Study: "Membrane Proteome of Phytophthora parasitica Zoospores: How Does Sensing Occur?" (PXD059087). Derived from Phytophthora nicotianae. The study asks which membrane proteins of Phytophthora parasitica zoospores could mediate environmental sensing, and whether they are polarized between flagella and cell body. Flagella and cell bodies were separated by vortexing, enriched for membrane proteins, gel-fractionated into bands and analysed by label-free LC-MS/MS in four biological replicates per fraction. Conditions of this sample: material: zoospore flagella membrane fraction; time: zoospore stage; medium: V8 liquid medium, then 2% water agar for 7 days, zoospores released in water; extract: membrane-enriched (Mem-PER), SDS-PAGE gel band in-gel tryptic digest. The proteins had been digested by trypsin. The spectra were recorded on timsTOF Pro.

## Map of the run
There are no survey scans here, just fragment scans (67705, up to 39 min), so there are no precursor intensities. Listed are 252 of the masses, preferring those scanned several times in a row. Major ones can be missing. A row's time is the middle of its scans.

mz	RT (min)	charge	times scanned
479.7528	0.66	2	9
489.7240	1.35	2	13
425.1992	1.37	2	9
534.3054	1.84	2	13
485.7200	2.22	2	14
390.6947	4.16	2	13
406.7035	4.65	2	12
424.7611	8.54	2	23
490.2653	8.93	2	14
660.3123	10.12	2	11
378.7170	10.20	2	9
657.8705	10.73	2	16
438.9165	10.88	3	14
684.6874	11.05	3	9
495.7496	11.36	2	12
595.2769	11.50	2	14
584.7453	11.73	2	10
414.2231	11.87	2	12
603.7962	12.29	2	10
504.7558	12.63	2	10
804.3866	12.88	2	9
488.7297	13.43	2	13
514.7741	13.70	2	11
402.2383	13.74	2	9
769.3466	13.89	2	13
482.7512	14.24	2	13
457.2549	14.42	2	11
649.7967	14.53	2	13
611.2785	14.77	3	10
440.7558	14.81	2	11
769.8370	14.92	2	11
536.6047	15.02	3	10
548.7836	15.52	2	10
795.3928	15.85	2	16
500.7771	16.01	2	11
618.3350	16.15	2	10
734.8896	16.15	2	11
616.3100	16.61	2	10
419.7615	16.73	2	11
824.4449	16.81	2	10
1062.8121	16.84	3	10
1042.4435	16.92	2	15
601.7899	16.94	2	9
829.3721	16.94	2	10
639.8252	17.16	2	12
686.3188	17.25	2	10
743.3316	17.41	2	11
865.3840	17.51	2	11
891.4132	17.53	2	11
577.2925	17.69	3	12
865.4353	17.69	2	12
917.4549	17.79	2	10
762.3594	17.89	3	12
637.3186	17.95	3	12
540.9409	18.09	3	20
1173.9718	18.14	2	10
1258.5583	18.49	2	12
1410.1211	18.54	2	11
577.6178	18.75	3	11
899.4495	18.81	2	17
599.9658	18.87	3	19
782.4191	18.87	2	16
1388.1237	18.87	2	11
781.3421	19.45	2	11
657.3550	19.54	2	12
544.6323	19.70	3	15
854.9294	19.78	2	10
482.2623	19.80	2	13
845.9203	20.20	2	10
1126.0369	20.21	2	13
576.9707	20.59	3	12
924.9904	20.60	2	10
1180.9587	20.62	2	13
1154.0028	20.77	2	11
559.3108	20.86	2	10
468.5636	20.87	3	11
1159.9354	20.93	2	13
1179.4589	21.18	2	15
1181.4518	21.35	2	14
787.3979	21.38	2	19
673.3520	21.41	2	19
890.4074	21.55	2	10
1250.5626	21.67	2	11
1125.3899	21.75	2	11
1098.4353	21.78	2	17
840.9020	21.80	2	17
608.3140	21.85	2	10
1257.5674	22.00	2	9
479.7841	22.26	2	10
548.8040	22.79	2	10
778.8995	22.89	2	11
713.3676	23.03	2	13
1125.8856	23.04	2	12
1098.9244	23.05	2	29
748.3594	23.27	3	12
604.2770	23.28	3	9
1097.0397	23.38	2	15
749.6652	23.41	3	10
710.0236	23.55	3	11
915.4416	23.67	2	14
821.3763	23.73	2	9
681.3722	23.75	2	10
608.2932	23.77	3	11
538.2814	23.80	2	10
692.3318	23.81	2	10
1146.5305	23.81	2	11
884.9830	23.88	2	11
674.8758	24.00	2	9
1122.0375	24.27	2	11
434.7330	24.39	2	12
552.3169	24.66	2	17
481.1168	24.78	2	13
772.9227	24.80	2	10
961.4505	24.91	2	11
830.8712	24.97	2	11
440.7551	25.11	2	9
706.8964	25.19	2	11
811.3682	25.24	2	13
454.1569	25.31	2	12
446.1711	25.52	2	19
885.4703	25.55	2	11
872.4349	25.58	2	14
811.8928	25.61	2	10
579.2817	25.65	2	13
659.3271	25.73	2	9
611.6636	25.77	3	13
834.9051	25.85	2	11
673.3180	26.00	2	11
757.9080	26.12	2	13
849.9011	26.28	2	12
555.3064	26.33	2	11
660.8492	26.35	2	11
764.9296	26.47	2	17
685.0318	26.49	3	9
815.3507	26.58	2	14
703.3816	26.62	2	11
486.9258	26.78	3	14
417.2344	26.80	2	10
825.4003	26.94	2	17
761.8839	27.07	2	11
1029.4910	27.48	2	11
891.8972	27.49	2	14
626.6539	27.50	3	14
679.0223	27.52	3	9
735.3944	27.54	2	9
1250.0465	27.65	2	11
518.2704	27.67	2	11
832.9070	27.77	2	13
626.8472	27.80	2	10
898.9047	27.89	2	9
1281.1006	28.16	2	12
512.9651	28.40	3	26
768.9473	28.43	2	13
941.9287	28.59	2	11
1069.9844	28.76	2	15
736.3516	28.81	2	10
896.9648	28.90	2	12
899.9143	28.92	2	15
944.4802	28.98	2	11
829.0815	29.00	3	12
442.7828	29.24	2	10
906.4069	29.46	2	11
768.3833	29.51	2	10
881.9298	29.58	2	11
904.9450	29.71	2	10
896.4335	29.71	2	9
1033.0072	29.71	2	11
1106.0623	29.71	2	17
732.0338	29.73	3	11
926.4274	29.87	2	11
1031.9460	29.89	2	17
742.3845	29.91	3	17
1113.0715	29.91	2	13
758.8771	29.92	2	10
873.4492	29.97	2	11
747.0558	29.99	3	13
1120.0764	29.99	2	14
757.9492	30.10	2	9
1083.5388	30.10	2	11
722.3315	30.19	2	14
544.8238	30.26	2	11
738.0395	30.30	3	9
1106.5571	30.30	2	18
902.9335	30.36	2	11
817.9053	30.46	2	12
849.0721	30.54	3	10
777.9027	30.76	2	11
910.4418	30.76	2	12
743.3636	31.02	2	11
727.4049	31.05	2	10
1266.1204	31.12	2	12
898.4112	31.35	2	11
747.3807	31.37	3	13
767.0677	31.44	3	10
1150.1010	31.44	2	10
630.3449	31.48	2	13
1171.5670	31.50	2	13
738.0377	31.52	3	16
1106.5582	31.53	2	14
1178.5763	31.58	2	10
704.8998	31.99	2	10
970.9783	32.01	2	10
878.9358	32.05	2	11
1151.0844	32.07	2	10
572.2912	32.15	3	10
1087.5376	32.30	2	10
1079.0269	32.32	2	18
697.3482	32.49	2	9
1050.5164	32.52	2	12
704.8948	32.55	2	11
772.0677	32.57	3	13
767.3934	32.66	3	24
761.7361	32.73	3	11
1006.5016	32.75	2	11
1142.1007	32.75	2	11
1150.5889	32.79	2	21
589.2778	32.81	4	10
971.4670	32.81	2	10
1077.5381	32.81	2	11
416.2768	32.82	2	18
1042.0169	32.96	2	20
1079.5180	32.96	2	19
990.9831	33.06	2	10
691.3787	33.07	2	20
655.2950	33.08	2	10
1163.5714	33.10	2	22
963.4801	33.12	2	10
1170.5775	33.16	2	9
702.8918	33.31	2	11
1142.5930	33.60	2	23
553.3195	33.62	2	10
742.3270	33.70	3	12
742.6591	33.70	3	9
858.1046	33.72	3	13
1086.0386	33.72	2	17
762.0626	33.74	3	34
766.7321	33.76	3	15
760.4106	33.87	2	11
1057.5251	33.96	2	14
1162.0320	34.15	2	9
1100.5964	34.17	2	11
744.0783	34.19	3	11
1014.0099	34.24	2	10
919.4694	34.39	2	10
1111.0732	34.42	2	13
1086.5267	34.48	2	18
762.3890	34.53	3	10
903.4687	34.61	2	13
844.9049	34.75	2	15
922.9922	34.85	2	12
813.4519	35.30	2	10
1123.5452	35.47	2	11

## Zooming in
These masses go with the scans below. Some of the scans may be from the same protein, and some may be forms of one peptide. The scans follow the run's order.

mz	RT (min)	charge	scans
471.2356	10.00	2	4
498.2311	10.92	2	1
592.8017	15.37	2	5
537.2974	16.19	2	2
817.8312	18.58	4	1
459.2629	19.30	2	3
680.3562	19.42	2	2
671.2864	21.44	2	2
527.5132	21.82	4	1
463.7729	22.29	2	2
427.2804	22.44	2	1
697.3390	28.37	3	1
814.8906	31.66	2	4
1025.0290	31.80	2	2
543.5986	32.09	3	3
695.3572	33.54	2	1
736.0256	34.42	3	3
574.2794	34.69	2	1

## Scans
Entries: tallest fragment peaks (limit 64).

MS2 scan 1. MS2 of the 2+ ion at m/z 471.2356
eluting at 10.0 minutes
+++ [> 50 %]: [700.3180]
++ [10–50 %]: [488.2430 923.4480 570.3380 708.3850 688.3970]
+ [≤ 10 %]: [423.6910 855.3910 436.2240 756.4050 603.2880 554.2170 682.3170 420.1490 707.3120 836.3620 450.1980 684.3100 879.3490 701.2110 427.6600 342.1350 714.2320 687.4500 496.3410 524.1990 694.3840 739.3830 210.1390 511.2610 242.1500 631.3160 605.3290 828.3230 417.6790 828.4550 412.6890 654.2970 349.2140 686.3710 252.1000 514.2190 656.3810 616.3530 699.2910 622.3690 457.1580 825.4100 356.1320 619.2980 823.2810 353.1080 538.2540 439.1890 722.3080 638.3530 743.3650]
Labelled peaks: b2 242.1500; b4-18 436.2240; internal DPED 457.1580; y4 488.2430; y6-18 682.3170; y6 700.3180
Call: QIPDPEDK
Reliability: low, 45%
Lower-ranked matches: other - low, 55%

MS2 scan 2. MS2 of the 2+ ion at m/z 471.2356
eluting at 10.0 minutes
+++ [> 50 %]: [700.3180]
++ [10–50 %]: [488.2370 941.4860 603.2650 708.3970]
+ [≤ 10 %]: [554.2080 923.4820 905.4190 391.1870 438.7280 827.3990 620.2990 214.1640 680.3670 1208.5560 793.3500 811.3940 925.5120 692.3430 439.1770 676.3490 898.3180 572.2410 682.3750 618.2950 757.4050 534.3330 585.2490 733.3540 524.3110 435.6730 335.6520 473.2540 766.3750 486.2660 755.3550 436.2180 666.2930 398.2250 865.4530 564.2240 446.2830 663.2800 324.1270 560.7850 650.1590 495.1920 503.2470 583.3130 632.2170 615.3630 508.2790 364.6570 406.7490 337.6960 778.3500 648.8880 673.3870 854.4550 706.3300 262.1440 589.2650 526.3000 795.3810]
Labelled peaks: y2 262.1440; y3 391.1870; b4-18 436.2180; y4 488.2370; internal PDPED 554.2080; y5-18 585.2490; y5 603.2650; y6 700.3180
Call: QIPDPEDK
Reliability: very high, 99%

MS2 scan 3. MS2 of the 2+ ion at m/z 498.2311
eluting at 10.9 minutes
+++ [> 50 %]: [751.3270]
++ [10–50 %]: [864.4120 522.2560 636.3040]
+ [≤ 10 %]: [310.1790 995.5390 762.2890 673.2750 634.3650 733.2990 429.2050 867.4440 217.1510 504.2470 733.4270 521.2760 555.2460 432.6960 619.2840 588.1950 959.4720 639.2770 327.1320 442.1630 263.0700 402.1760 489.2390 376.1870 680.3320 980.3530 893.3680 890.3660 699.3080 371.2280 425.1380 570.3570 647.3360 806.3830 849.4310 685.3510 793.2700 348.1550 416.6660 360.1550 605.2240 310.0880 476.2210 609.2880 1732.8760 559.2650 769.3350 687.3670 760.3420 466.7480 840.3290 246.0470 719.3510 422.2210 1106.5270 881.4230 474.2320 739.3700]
Labelled peaks: y2 310.1790; internal DNP 327.1320; b3 360.1550; y4-18 504.2470; y4 522.2560; y5-17 619.2840; y5 636.3040; y6 751.3270; y7 864.4120
Call: MIDNPDYK
Reliability: very high, 99%

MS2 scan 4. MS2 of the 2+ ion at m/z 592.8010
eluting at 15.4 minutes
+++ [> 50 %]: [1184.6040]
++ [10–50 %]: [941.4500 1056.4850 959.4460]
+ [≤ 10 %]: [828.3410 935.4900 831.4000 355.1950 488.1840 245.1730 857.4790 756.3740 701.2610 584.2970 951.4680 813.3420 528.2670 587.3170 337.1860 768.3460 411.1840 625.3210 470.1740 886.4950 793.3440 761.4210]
Labelled peaks: b3-18 337.1860; b3 355.1950; precursor-17^2+ 584.2970; b7 828.3410; b8 941.4500; y8 959.4460; y9 1056.4850
Call: KPEGWDDIPK
Reliability: very high, 98%

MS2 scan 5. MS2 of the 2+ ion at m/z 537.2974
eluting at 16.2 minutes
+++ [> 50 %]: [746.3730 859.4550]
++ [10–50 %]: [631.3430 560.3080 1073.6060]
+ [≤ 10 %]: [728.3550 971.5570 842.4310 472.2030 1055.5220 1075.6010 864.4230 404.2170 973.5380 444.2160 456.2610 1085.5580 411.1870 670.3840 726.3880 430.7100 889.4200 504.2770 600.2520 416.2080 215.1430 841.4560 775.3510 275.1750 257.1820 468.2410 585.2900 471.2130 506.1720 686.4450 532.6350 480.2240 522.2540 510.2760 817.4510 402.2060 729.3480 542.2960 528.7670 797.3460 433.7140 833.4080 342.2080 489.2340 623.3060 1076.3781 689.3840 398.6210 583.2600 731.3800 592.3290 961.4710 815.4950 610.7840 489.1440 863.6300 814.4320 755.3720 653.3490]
Labelled peaks: b2 215.1430; y2 275.1750; y3 404.2170; y5-18 542.2960; y5 560.3080; y6 631.3430; b7 670.3840; y7-18 728.3550; y7-17 729.3480; y7 746.3730; y8-18 841.4560; y8-17 842.4310; y8 859.4550
Call: TLIDAGVEQK
Reliability: very high, 99%

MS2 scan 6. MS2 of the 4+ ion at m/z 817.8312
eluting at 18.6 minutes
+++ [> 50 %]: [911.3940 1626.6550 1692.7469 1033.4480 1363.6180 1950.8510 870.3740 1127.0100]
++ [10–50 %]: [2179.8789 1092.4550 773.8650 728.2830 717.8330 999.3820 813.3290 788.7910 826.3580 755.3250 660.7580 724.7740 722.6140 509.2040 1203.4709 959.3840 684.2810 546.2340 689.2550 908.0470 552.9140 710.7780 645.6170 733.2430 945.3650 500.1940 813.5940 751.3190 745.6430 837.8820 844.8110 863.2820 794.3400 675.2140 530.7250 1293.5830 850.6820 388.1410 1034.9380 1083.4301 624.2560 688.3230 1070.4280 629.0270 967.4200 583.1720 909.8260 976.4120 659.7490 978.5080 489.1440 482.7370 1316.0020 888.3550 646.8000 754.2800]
Labelled peaks: internal DDEE 489.1440; b9-18^2+ 500.1940; b9^2+ 509.2040; y11^2+ 646.8000; b12^2+ 659.7490; b6-18 684.2810; y13^2+ 717.8330; y20^3+ 751.3190; b7-18 755.3250; b14^2+ 788.7910; y21^3+ 794.3400; precursor-18^4+ 813.3290; y15-18^2+ 837.8820; b15-17^2+ 844.8110; b8 888.3550; y16^2+ 911.3940; y17-17^2+ 967.4200; b9-18 999.3820; y18^2+ 1033.4480; b10-18 1070.4280; b11 1203.4709; y12 1363.6180; y15 1692.7469; y17 1950.8510
Call: EAEKEDADEADDEEEEAAEEAEETKEEAK
Reliability: high, 90%

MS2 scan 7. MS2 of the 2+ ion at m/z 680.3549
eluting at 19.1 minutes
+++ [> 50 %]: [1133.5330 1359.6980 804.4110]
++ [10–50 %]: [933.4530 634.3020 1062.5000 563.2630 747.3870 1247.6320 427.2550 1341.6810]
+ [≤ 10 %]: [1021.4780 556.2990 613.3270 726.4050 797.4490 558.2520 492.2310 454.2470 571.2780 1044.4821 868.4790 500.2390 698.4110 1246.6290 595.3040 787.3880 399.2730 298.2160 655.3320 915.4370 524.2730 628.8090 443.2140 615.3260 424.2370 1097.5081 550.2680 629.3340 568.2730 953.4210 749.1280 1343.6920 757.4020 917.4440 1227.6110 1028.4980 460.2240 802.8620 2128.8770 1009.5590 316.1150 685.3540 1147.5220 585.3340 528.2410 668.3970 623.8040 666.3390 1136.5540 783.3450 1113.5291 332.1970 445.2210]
Labelled peaks: b3 298.2160; internal EEG 316.1150; y3 332.1970; b4 427.2550; internal LAEE 443.2140; y4 492.2310; b5 556.2990; y11-18^2+ 558.2520; y5 563.2630; b6-18 595.3040; b6 613.3270; y12^2+ 623.8040; y6 634.3020; a7 698.4110; b7 726.4050; y7 747.3870; y8-17 787.3880; b8 797.4490; y8 804.4110; b9 868.4790; y9-18 915.4370; y9 933.4530; b10 1028.4980; y10-18 1044.4821; y10 1062.5000; y11 1133.5330; y12 1246.6290; precursor 1359.6980
Call: ILAEEGLAAC(cam)ANK
Reliability: very high, 99%

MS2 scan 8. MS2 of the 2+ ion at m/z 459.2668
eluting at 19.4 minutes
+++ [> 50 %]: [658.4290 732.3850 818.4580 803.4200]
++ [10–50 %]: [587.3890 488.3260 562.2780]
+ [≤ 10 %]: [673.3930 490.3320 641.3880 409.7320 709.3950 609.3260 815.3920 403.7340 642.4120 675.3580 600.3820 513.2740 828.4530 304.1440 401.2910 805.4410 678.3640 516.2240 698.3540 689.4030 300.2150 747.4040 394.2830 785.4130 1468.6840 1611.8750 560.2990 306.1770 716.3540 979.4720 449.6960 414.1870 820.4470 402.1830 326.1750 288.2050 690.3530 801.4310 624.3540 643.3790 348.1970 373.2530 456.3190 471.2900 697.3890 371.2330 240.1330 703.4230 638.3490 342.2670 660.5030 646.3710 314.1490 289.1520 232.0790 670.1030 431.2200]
Labelled peaks: y2 288.2050; internal AVSI 371.2330; y3 401.2910; y7^2+ 409.7320; y4-17 471.2900; y4 488.3260; y5 587.3890; y6 658.4290; y7-17 801.4310; y7 818.4580
Call: VC(cam)AVSIIR
Reliability: very high, 99%

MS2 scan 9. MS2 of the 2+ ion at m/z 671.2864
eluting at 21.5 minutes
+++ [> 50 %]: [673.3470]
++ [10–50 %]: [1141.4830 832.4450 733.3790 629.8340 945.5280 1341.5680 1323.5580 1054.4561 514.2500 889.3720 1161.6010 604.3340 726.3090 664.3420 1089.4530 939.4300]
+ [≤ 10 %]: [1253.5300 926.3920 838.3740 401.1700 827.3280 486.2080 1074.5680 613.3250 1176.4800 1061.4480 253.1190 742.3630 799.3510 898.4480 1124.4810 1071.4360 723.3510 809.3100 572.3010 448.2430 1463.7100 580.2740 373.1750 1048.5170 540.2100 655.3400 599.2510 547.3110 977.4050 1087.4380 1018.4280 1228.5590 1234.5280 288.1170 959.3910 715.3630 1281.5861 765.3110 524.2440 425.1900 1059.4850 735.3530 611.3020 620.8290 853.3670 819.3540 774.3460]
Labelled peaks: y2 253.1190; b3 288.1170; y6 723.3510; b8-18 809.3100; b8 827.3280; y7 838.3740; b9 926.3920; y8 939.4300; y9 1054.4561; b10-18 1071.4360; b10 1089.4530; y10 1141.4830; b11 1176.4800; precursor 1341.5680
Call: AESDTDAHVYSF
Reliability: very high, 99%

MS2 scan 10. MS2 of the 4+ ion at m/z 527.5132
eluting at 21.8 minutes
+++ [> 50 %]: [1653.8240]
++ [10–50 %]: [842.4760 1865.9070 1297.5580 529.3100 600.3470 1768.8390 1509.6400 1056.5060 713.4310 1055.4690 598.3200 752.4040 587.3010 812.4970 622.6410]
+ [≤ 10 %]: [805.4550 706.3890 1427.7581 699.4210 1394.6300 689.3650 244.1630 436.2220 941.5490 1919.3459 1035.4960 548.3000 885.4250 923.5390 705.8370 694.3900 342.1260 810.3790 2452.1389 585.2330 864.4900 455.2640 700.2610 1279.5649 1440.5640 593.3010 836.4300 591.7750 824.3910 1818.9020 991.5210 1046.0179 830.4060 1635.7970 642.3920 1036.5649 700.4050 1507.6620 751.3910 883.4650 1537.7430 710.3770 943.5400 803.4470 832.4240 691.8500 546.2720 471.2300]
Against scan 2, the neutral mass is about 1165.57 Da heavier. Moved by the same mass: that scan's y4 to 1653.8240 (y14 here), y5 to 1768.8390 (y15 here), y6 to 1865.9070 (y16 here).
Labelled peaks: y2 244.1630; b4-18 436.2220; y8-18^2+ 471.2300; internal PEGWD 585.2330; y5 587.3010; internal PEDKK 598.3200; y16^3+ 622.6410; internal PEGWDD 700.2610; y12-17^2+ 705.8370; y7 830.4060; y9 1056.5060; b14 1635.7970; y14 1653.8240; y15 1768.8390; y16 1865.9070
Call: QIPDPEDKKPEGWDDIPK
Reliability: high, 90%

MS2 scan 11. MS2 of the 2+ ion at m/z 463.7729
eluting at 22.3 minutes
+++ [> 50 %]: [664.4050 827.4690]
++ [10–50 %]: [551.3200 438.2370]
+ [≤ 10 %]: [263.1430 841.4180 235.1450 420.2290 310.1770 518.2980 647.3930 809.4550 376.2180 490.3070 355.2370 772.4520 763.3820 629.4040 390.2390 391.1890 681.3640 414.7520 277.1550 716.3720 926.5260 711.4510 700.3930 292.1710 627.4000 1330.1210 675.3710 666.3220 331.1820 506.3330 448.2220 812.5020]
Labelled peaks: a2 235.1450; b2 263.1430; internal YI 277.1550; y2 310.1770; internal ILQ 355.2370; internal YIL 390.2390; y3-18 420.2290; y3 438.2370; internal YILQ 518.2980; y4 551.3200; y5 664.4050; y6 827.4690
Call: VYILQYK
Reliability: very high, 98%

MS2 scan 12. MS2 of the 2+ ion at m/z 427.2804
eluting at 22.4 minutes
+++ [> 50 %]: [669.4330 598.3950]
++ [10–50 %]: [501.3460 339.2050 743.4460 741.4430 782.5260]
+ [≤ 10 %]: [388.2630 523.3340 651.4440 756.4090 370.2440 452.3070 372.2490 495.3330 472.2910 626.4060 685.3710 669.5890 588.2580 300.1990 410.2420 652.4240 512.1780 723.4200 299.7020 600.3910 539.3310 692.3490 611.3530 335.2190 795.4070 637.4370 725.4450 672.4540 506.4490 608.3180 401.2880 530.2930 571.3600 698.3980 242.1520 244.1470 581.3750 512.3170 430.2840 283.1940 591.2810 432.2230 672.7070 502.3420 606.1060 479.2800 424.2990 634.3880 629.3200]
Labelled peaks: internal LQ 242.1520; y5^2+ 299.7020; y6^2+ 335.2190; internal PLQ 339.2050; y3 388.2630; internal APLQ 410.2420; y4 501.3460; y5-17 581.3750; y5 598.3950; y6 669.4330; y7 782.5260
Call: ALAPLQIK
Reliability: very high, 99%

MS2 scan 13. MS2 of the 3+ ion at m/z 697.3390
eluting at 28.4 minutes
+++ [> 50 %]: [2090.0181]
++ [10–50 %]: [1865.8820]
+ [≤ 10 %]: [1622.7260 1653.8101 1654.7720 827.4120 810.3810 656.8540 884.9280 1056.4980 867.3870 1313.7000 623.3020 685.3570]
Compared with scan 10, this peptide measures about 17.03 Da lighter. Shared peaks include that scan's y9, y14 and y16.
Labelled peaks: y11^2+ 656.8540; y14^2+ 827.4120; b15^2+ 867.3870; y15^2+ 884.9280; y9 1056.4980; y14 1653.8101; y16 1865.8820; precursor 2090.0181
Call: (pyro)-QIPDPEDKKPEGWDDIPK
Reliability: high, 90%

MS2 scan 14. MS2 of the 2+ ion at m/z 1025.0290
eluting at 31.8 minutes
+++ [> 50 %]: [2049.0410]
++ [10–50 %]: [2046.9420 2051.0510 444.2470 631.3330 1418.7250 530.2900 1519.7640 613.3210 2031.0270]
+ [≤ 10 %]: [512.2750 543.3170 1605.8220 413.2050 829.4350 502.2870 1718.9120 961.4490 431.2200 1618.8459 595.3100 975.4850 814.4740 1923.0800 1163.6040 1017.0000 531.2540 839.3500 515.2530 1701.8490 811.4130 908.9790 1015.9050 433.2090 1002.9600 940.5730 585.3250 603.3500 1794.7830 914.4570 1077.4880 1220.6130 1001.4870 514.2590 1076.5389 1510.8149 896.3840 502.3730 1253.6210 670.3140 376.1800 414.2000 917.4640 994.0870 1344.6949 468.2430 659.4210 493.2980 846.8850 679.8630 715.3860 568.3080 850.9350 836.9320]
Labelled peaks: b4-18 413.2050; b4 431.2200; y4 444.2470; a5 502.2870; b5-18 512.2750; b5 530.2900; y5 543.3170; b6-18 613.3210; b6 631.3330; y8 814.4740; b8 829.4350; b10 1001.4870; y11 1163.6040; y12 1220.6130; y14 1418.7250; y15 1519.7640; b16 1605.8220; y16 1618.8459; precursor 2049.0410
Call: TETVVTPTGDSFTGLVPAEK
Reliability: high, 90%

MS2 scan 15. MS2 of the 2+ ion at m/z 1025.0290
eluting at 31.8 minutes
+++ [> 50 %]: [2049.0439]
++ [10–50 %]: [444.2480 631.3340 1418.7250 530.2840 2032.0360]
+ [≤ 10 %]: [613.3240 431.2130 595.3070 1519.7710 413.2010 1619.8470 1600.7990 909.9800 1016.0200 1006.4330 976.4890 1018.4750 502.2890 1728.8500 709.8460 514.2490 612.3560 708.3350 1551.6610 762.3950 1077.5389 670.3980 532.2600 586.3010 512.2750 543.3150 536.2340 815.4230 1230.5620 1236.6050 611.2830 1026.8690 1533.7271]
Same precursor as scan 14 and at about the same time. Shared peaks include scan 14's b4, b5, b6, y4, y5, y14 and y15.
Labelled peaks: b4-18 413.2010; b4 431.2130; y4 444.2480; a5 502.2890; b5-18 512.2750; b5 530.2840; y5 543.3150; b6-18 613.3240; b6 631.3340; y18^2+ 909.9800; precursor-18^2+ 1016.0200; y14 1418.7250; y15 1519.7710; precursor 2049.0439
Call: TETVVTPTGDSFTGLVPAEK
Reliability: high, 90%

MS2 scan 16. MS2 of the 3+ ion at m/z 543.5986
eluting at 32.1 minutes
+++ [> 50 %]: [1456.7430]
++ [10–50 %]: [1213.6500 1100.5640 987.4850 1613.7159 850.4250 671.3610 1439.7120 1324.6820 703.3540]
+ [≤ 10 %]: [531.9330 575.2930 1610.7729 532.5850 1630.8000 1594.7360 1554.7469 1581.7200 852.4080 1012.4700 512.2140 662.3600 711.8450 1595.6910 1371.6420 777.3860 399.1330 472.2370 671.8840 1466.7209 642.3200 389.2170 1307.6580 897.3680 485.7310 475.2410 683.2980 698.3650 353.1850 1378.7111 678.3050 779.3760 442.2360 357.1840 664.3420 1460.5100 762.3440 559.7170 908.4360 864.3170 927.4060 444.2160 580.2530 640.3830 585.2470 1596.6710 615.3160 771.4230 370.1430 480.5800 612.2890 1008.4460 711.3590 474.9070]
Labelled peaks: y3 389.2170; y7-17^2+ 485.7310; y4 575.2930; b10-17^2+ 612.2890; b6 642.3200; y10-18^2+ 662.3600; y10^2+ 671.3610; y5 703.3540; b7-17 762.3440; y12-18^2+ 777.3860; b7 779.3760; y6 850.4250; b8-18 908.4360; y7 987.4850; y8 1100.5640; y9 1213.6500; y10-17 1324.6820; y11-17 1439.7120; y11 1456.7430; y12-17 1554.7469
Call: GDDQLLHFQWVDR
Reliability: very high, 99%

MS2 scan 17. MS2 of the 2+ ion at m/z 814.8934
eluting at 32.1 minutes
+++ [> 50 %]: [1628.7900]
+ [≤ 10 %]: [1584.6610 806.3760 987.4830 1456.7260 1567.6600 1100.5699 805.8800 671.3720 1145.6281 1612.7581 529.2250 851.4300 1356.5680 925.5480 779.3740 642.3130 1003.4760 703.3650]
Same neutral mass as scan 16, in a different charge state and at about the same time. Shared peaks include scan 16's b6, b7, y5, y7, y8 and y11.
Labelled peaks: b5 529.2250; b6 642.3130; y5 703.3650; b7 779.3740; precursor-17^2+ 806.3760; y7 987.4830; y8 1100.5699; y11 1456.7260; precursor 1628.7900
Call: GDDQLLHFQWVDR
Reliability: high, 90%

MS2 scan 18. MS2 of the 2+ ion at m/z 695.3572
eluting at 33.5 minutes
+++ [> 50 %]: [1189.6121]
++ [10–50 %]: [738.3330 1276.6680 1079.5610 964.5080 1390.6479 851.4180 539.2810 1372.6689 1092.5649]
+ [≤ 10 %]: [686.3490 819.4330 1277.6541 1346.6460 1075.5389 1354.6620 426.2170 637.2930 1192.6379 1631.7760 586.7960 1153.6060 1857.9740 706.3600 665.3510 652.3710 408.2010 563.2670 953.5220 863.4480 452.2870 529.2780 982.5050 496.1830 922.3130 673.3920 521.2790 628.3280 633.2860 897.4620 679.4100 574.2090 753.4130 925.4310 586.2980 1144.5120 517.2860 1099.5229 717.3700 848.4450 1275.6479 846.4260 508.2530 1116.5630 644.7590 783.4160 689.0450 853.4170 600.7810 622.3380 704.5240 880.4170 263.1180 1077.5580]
Labelled peaks: y7^2+ 426.2170; internal PQLI 452.2870; y4 508.2530; b5-18 521.2790; b5 539.2810; y10-18^2+ 586.2980; y10-17^2+ 586.7960; y5 637.2930; b6 652.3710; precursor-18^2+ 686.3490; y6 738.3330; b7 753.4130; y7 851.4180; y8 964.5080; y9-17 1075.5389; y9 1092.5649; y10 1189.6121; y11 1276.6680
Call: (ac)-ASPQLITEMETK
Reliability: very high, 99%

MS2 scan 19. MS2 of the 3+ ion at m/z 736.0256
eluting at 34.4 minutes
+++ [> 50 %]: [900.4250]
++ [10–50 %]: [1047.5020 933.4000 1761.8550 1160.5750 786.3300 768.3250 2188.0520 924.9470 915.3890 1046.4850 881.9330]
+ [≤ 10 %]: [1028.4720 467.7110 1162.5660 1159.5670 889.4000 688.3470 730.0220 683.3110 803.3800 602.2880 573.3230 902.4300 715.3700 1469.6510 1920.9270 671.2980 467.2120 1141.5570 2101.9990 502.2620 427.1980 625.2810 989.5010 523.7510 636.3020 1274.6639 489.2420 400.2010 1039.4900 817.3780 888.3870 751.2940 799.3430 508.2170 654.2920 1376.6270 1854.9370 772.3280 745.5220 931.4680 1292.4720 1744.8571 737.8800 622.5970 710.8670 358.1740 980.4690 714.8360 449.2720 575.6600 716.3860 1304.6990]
Labelled peaks: b4 358.1740; b5-18 427.1980; y5 573.3230; internal PEDFI 602.2880; b7 671.2980; y6 688.3470; y12^2+ 710.8670; internal PEDFII 715.3700; precursor-18^3+ 730.0220; b8-18 768.3250; b8 786.3300; y7 803.3800; y8 900.4250; b9-18 915.3890; y16^2+ 924.9470; b9 933.4000; y18-17^2+ 980.4690; b10-18 1028.4720; y19^2+ 1039.4900; b10 1046.4850; y9 1047.5020; b11-18 1141.5570; b11 1159.5670; y10 1160.5750; y15 1761.8550
Call: QTGASPEDFIIFPDDAHFAK
Reliability: very high, 99%

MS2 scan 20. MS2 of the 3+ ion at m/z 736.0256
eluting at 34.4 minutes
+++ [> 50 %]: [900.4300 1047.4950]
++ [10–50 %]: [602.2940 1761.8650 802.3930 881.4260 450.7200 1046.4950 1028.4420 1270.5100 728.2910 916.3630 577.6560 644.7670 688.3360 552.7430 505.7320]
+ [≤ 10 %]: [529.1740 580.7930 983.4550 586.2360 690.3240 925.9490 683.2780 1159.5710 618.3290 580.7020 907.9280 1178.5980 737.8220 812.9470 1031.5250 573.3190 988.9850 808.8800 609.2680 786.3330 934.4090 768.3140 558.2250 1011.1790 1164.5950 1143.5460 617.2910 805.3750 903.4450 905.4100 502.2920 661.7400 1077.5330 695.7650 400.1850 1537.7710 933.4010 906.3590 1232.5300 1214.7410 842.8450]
The same precursor as scan 19 and at about the same time. The peaks in common include scan 19's b9, b10, b11, y5, y6, y8, y9 and y15.
Labelled peaks: y8^2+ 450.7200; y5 573.3190; y10^2+ 580.7930; y6 688.3360; b8-18 768.3140; b8 786.3330; y15^2+ 881.4260; y8 900.4300; a9 905.4100; b9-17 916.3630; b9 933.4010; y18^2+ 988.9850; b10 1046.4950; y9 1047.4950; y10-17 1143.5460; b11 1159.5710; y15 1761.8650
Call: QTGASPEDFIIFPDDAHFAK
Reliability: high, 90%

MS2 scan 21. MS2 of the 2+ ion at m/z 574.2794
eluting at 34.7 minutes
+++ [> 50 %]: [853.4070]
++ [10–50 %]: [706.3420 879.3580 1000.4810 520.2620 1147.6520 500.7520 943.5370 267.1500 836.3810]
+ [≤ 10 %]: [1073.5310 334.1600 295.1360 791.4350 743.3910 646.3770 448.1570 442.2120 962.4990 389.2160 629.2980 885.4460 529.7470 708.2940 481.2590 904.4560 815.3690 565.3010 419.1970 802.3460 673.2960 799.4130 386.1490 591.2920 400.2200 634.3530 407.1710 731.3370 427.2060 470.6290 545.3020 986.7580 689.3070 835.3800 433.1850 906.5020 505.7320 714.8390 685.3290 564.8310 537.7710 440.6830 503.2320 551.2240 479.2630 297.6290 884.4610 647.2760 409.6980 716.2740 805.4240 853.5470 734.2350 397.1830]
Labelled peaks: a2 267.1500; y3 389.2160; y6^2+ 427.2060; b3 442.2120; y4-17 503.2320; y4 520.2620; y5-17 689.3070; y5 706.3420; y6-17 836.3810; y6 853.4070; y7 1000.4810
Call: FFFWMQNK
Reliability: very high, 99%

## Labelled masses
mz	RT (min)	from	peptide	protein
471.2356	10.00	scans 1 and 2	QIPDPEDK	Calreticulin (W2NYX4)
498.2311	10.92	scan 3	MIDNPDYK	Calreticulin (W2NYX4)
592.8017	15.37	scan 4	KPEGWDDIPK	Calreticulin (W2NYX4)
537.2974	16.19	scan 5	TLIDAGVEQK	uracil phosphoribosyltransferase (W2MVJ4)
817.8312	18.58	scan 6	EAEKEDADEADDEEEEAAEEAEETKEEAK	Calreticulin (W2NYX4)
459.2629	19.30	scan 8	VC(cam)AVSIIR	uracil phosphoribosyltransferase (W2MVJ4)
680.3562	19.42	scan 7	ILAEEGLAAC(cam)ANK	uracil phosphoribosyltransferase (W2MVJ4)
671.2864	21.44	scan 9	AESDTDAHVYSF	Calreticulin (W2NYX4)
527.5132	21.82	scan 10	QIPDPEDKKPEGWDDIPK	Calreticulin (W2NYX4)
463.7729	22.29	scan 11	VYILQYK	Proteasomal ubiquitin receptor ADRM1 (A0A0W8C9E4)
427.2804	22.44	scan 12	ALAPLQIK	uracil phosphoribosyltransferase (W2MVJ4)
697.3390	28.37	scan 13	(pyro)-QIPDPEDKKPEGWDDIPK	Calreticulin (W2NYX4)
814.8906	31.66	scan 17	GDDQLLHFQWVDR	Proteasomal ubiquitin receptor ADRM1 (A0A0W8C9E4)
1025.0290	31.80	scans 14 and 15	TETVVTPTGDSFTGLVPAEK	uracil phosphoribosyltransferase (W2MVJ4)
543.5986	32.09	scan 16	GDDQLLHFQWVDR	Proteasomal ubiquitin receptor ADRM1 (A0A0W8C9E4)
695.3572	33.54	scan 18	(ac)-ASPQLITEMETK	uracil phosphoribosyltransferase (W2MVJ4)
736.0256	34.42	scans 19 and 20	QTGASPEDFIIFPDDAHFAK	Proteasomal ubiquitin receptor ADRM1 (A0A0W8C9E4)
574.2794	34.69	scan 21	FFFWMQNK	Proteasomal ubiquitin receptor ADRM1 (A0A0W8C9E4)

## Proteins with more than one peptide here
- Scans 2, 3, 4, 6, 9, 10 and 13: 6 peptides of Calreticulin (L914_03339, W2NYX4). These scans cover residues 202-213, 263-280, 319-326 and 417-445 of its 458 residues. Scan 1 may belong here too.
- Scans 5, 7, 8, 12, 14, 15 and 18: 6 peptides of uracil phosphoribosyltransferase (AM587_10010219, W2MVJ4). These scans cover residues 2-13, 24-31, 52-92 and 162-171 of its 227 residues.
- Scans 11, 16, 17, 19, 20 and 21: 4 peptides of Proteasomal ubiquitin receptor ADRM1 (AM587_10009006, A0A0W8C9E4). These scans cover residues 57-89, 99-105 and 111-118 of its 463 residues.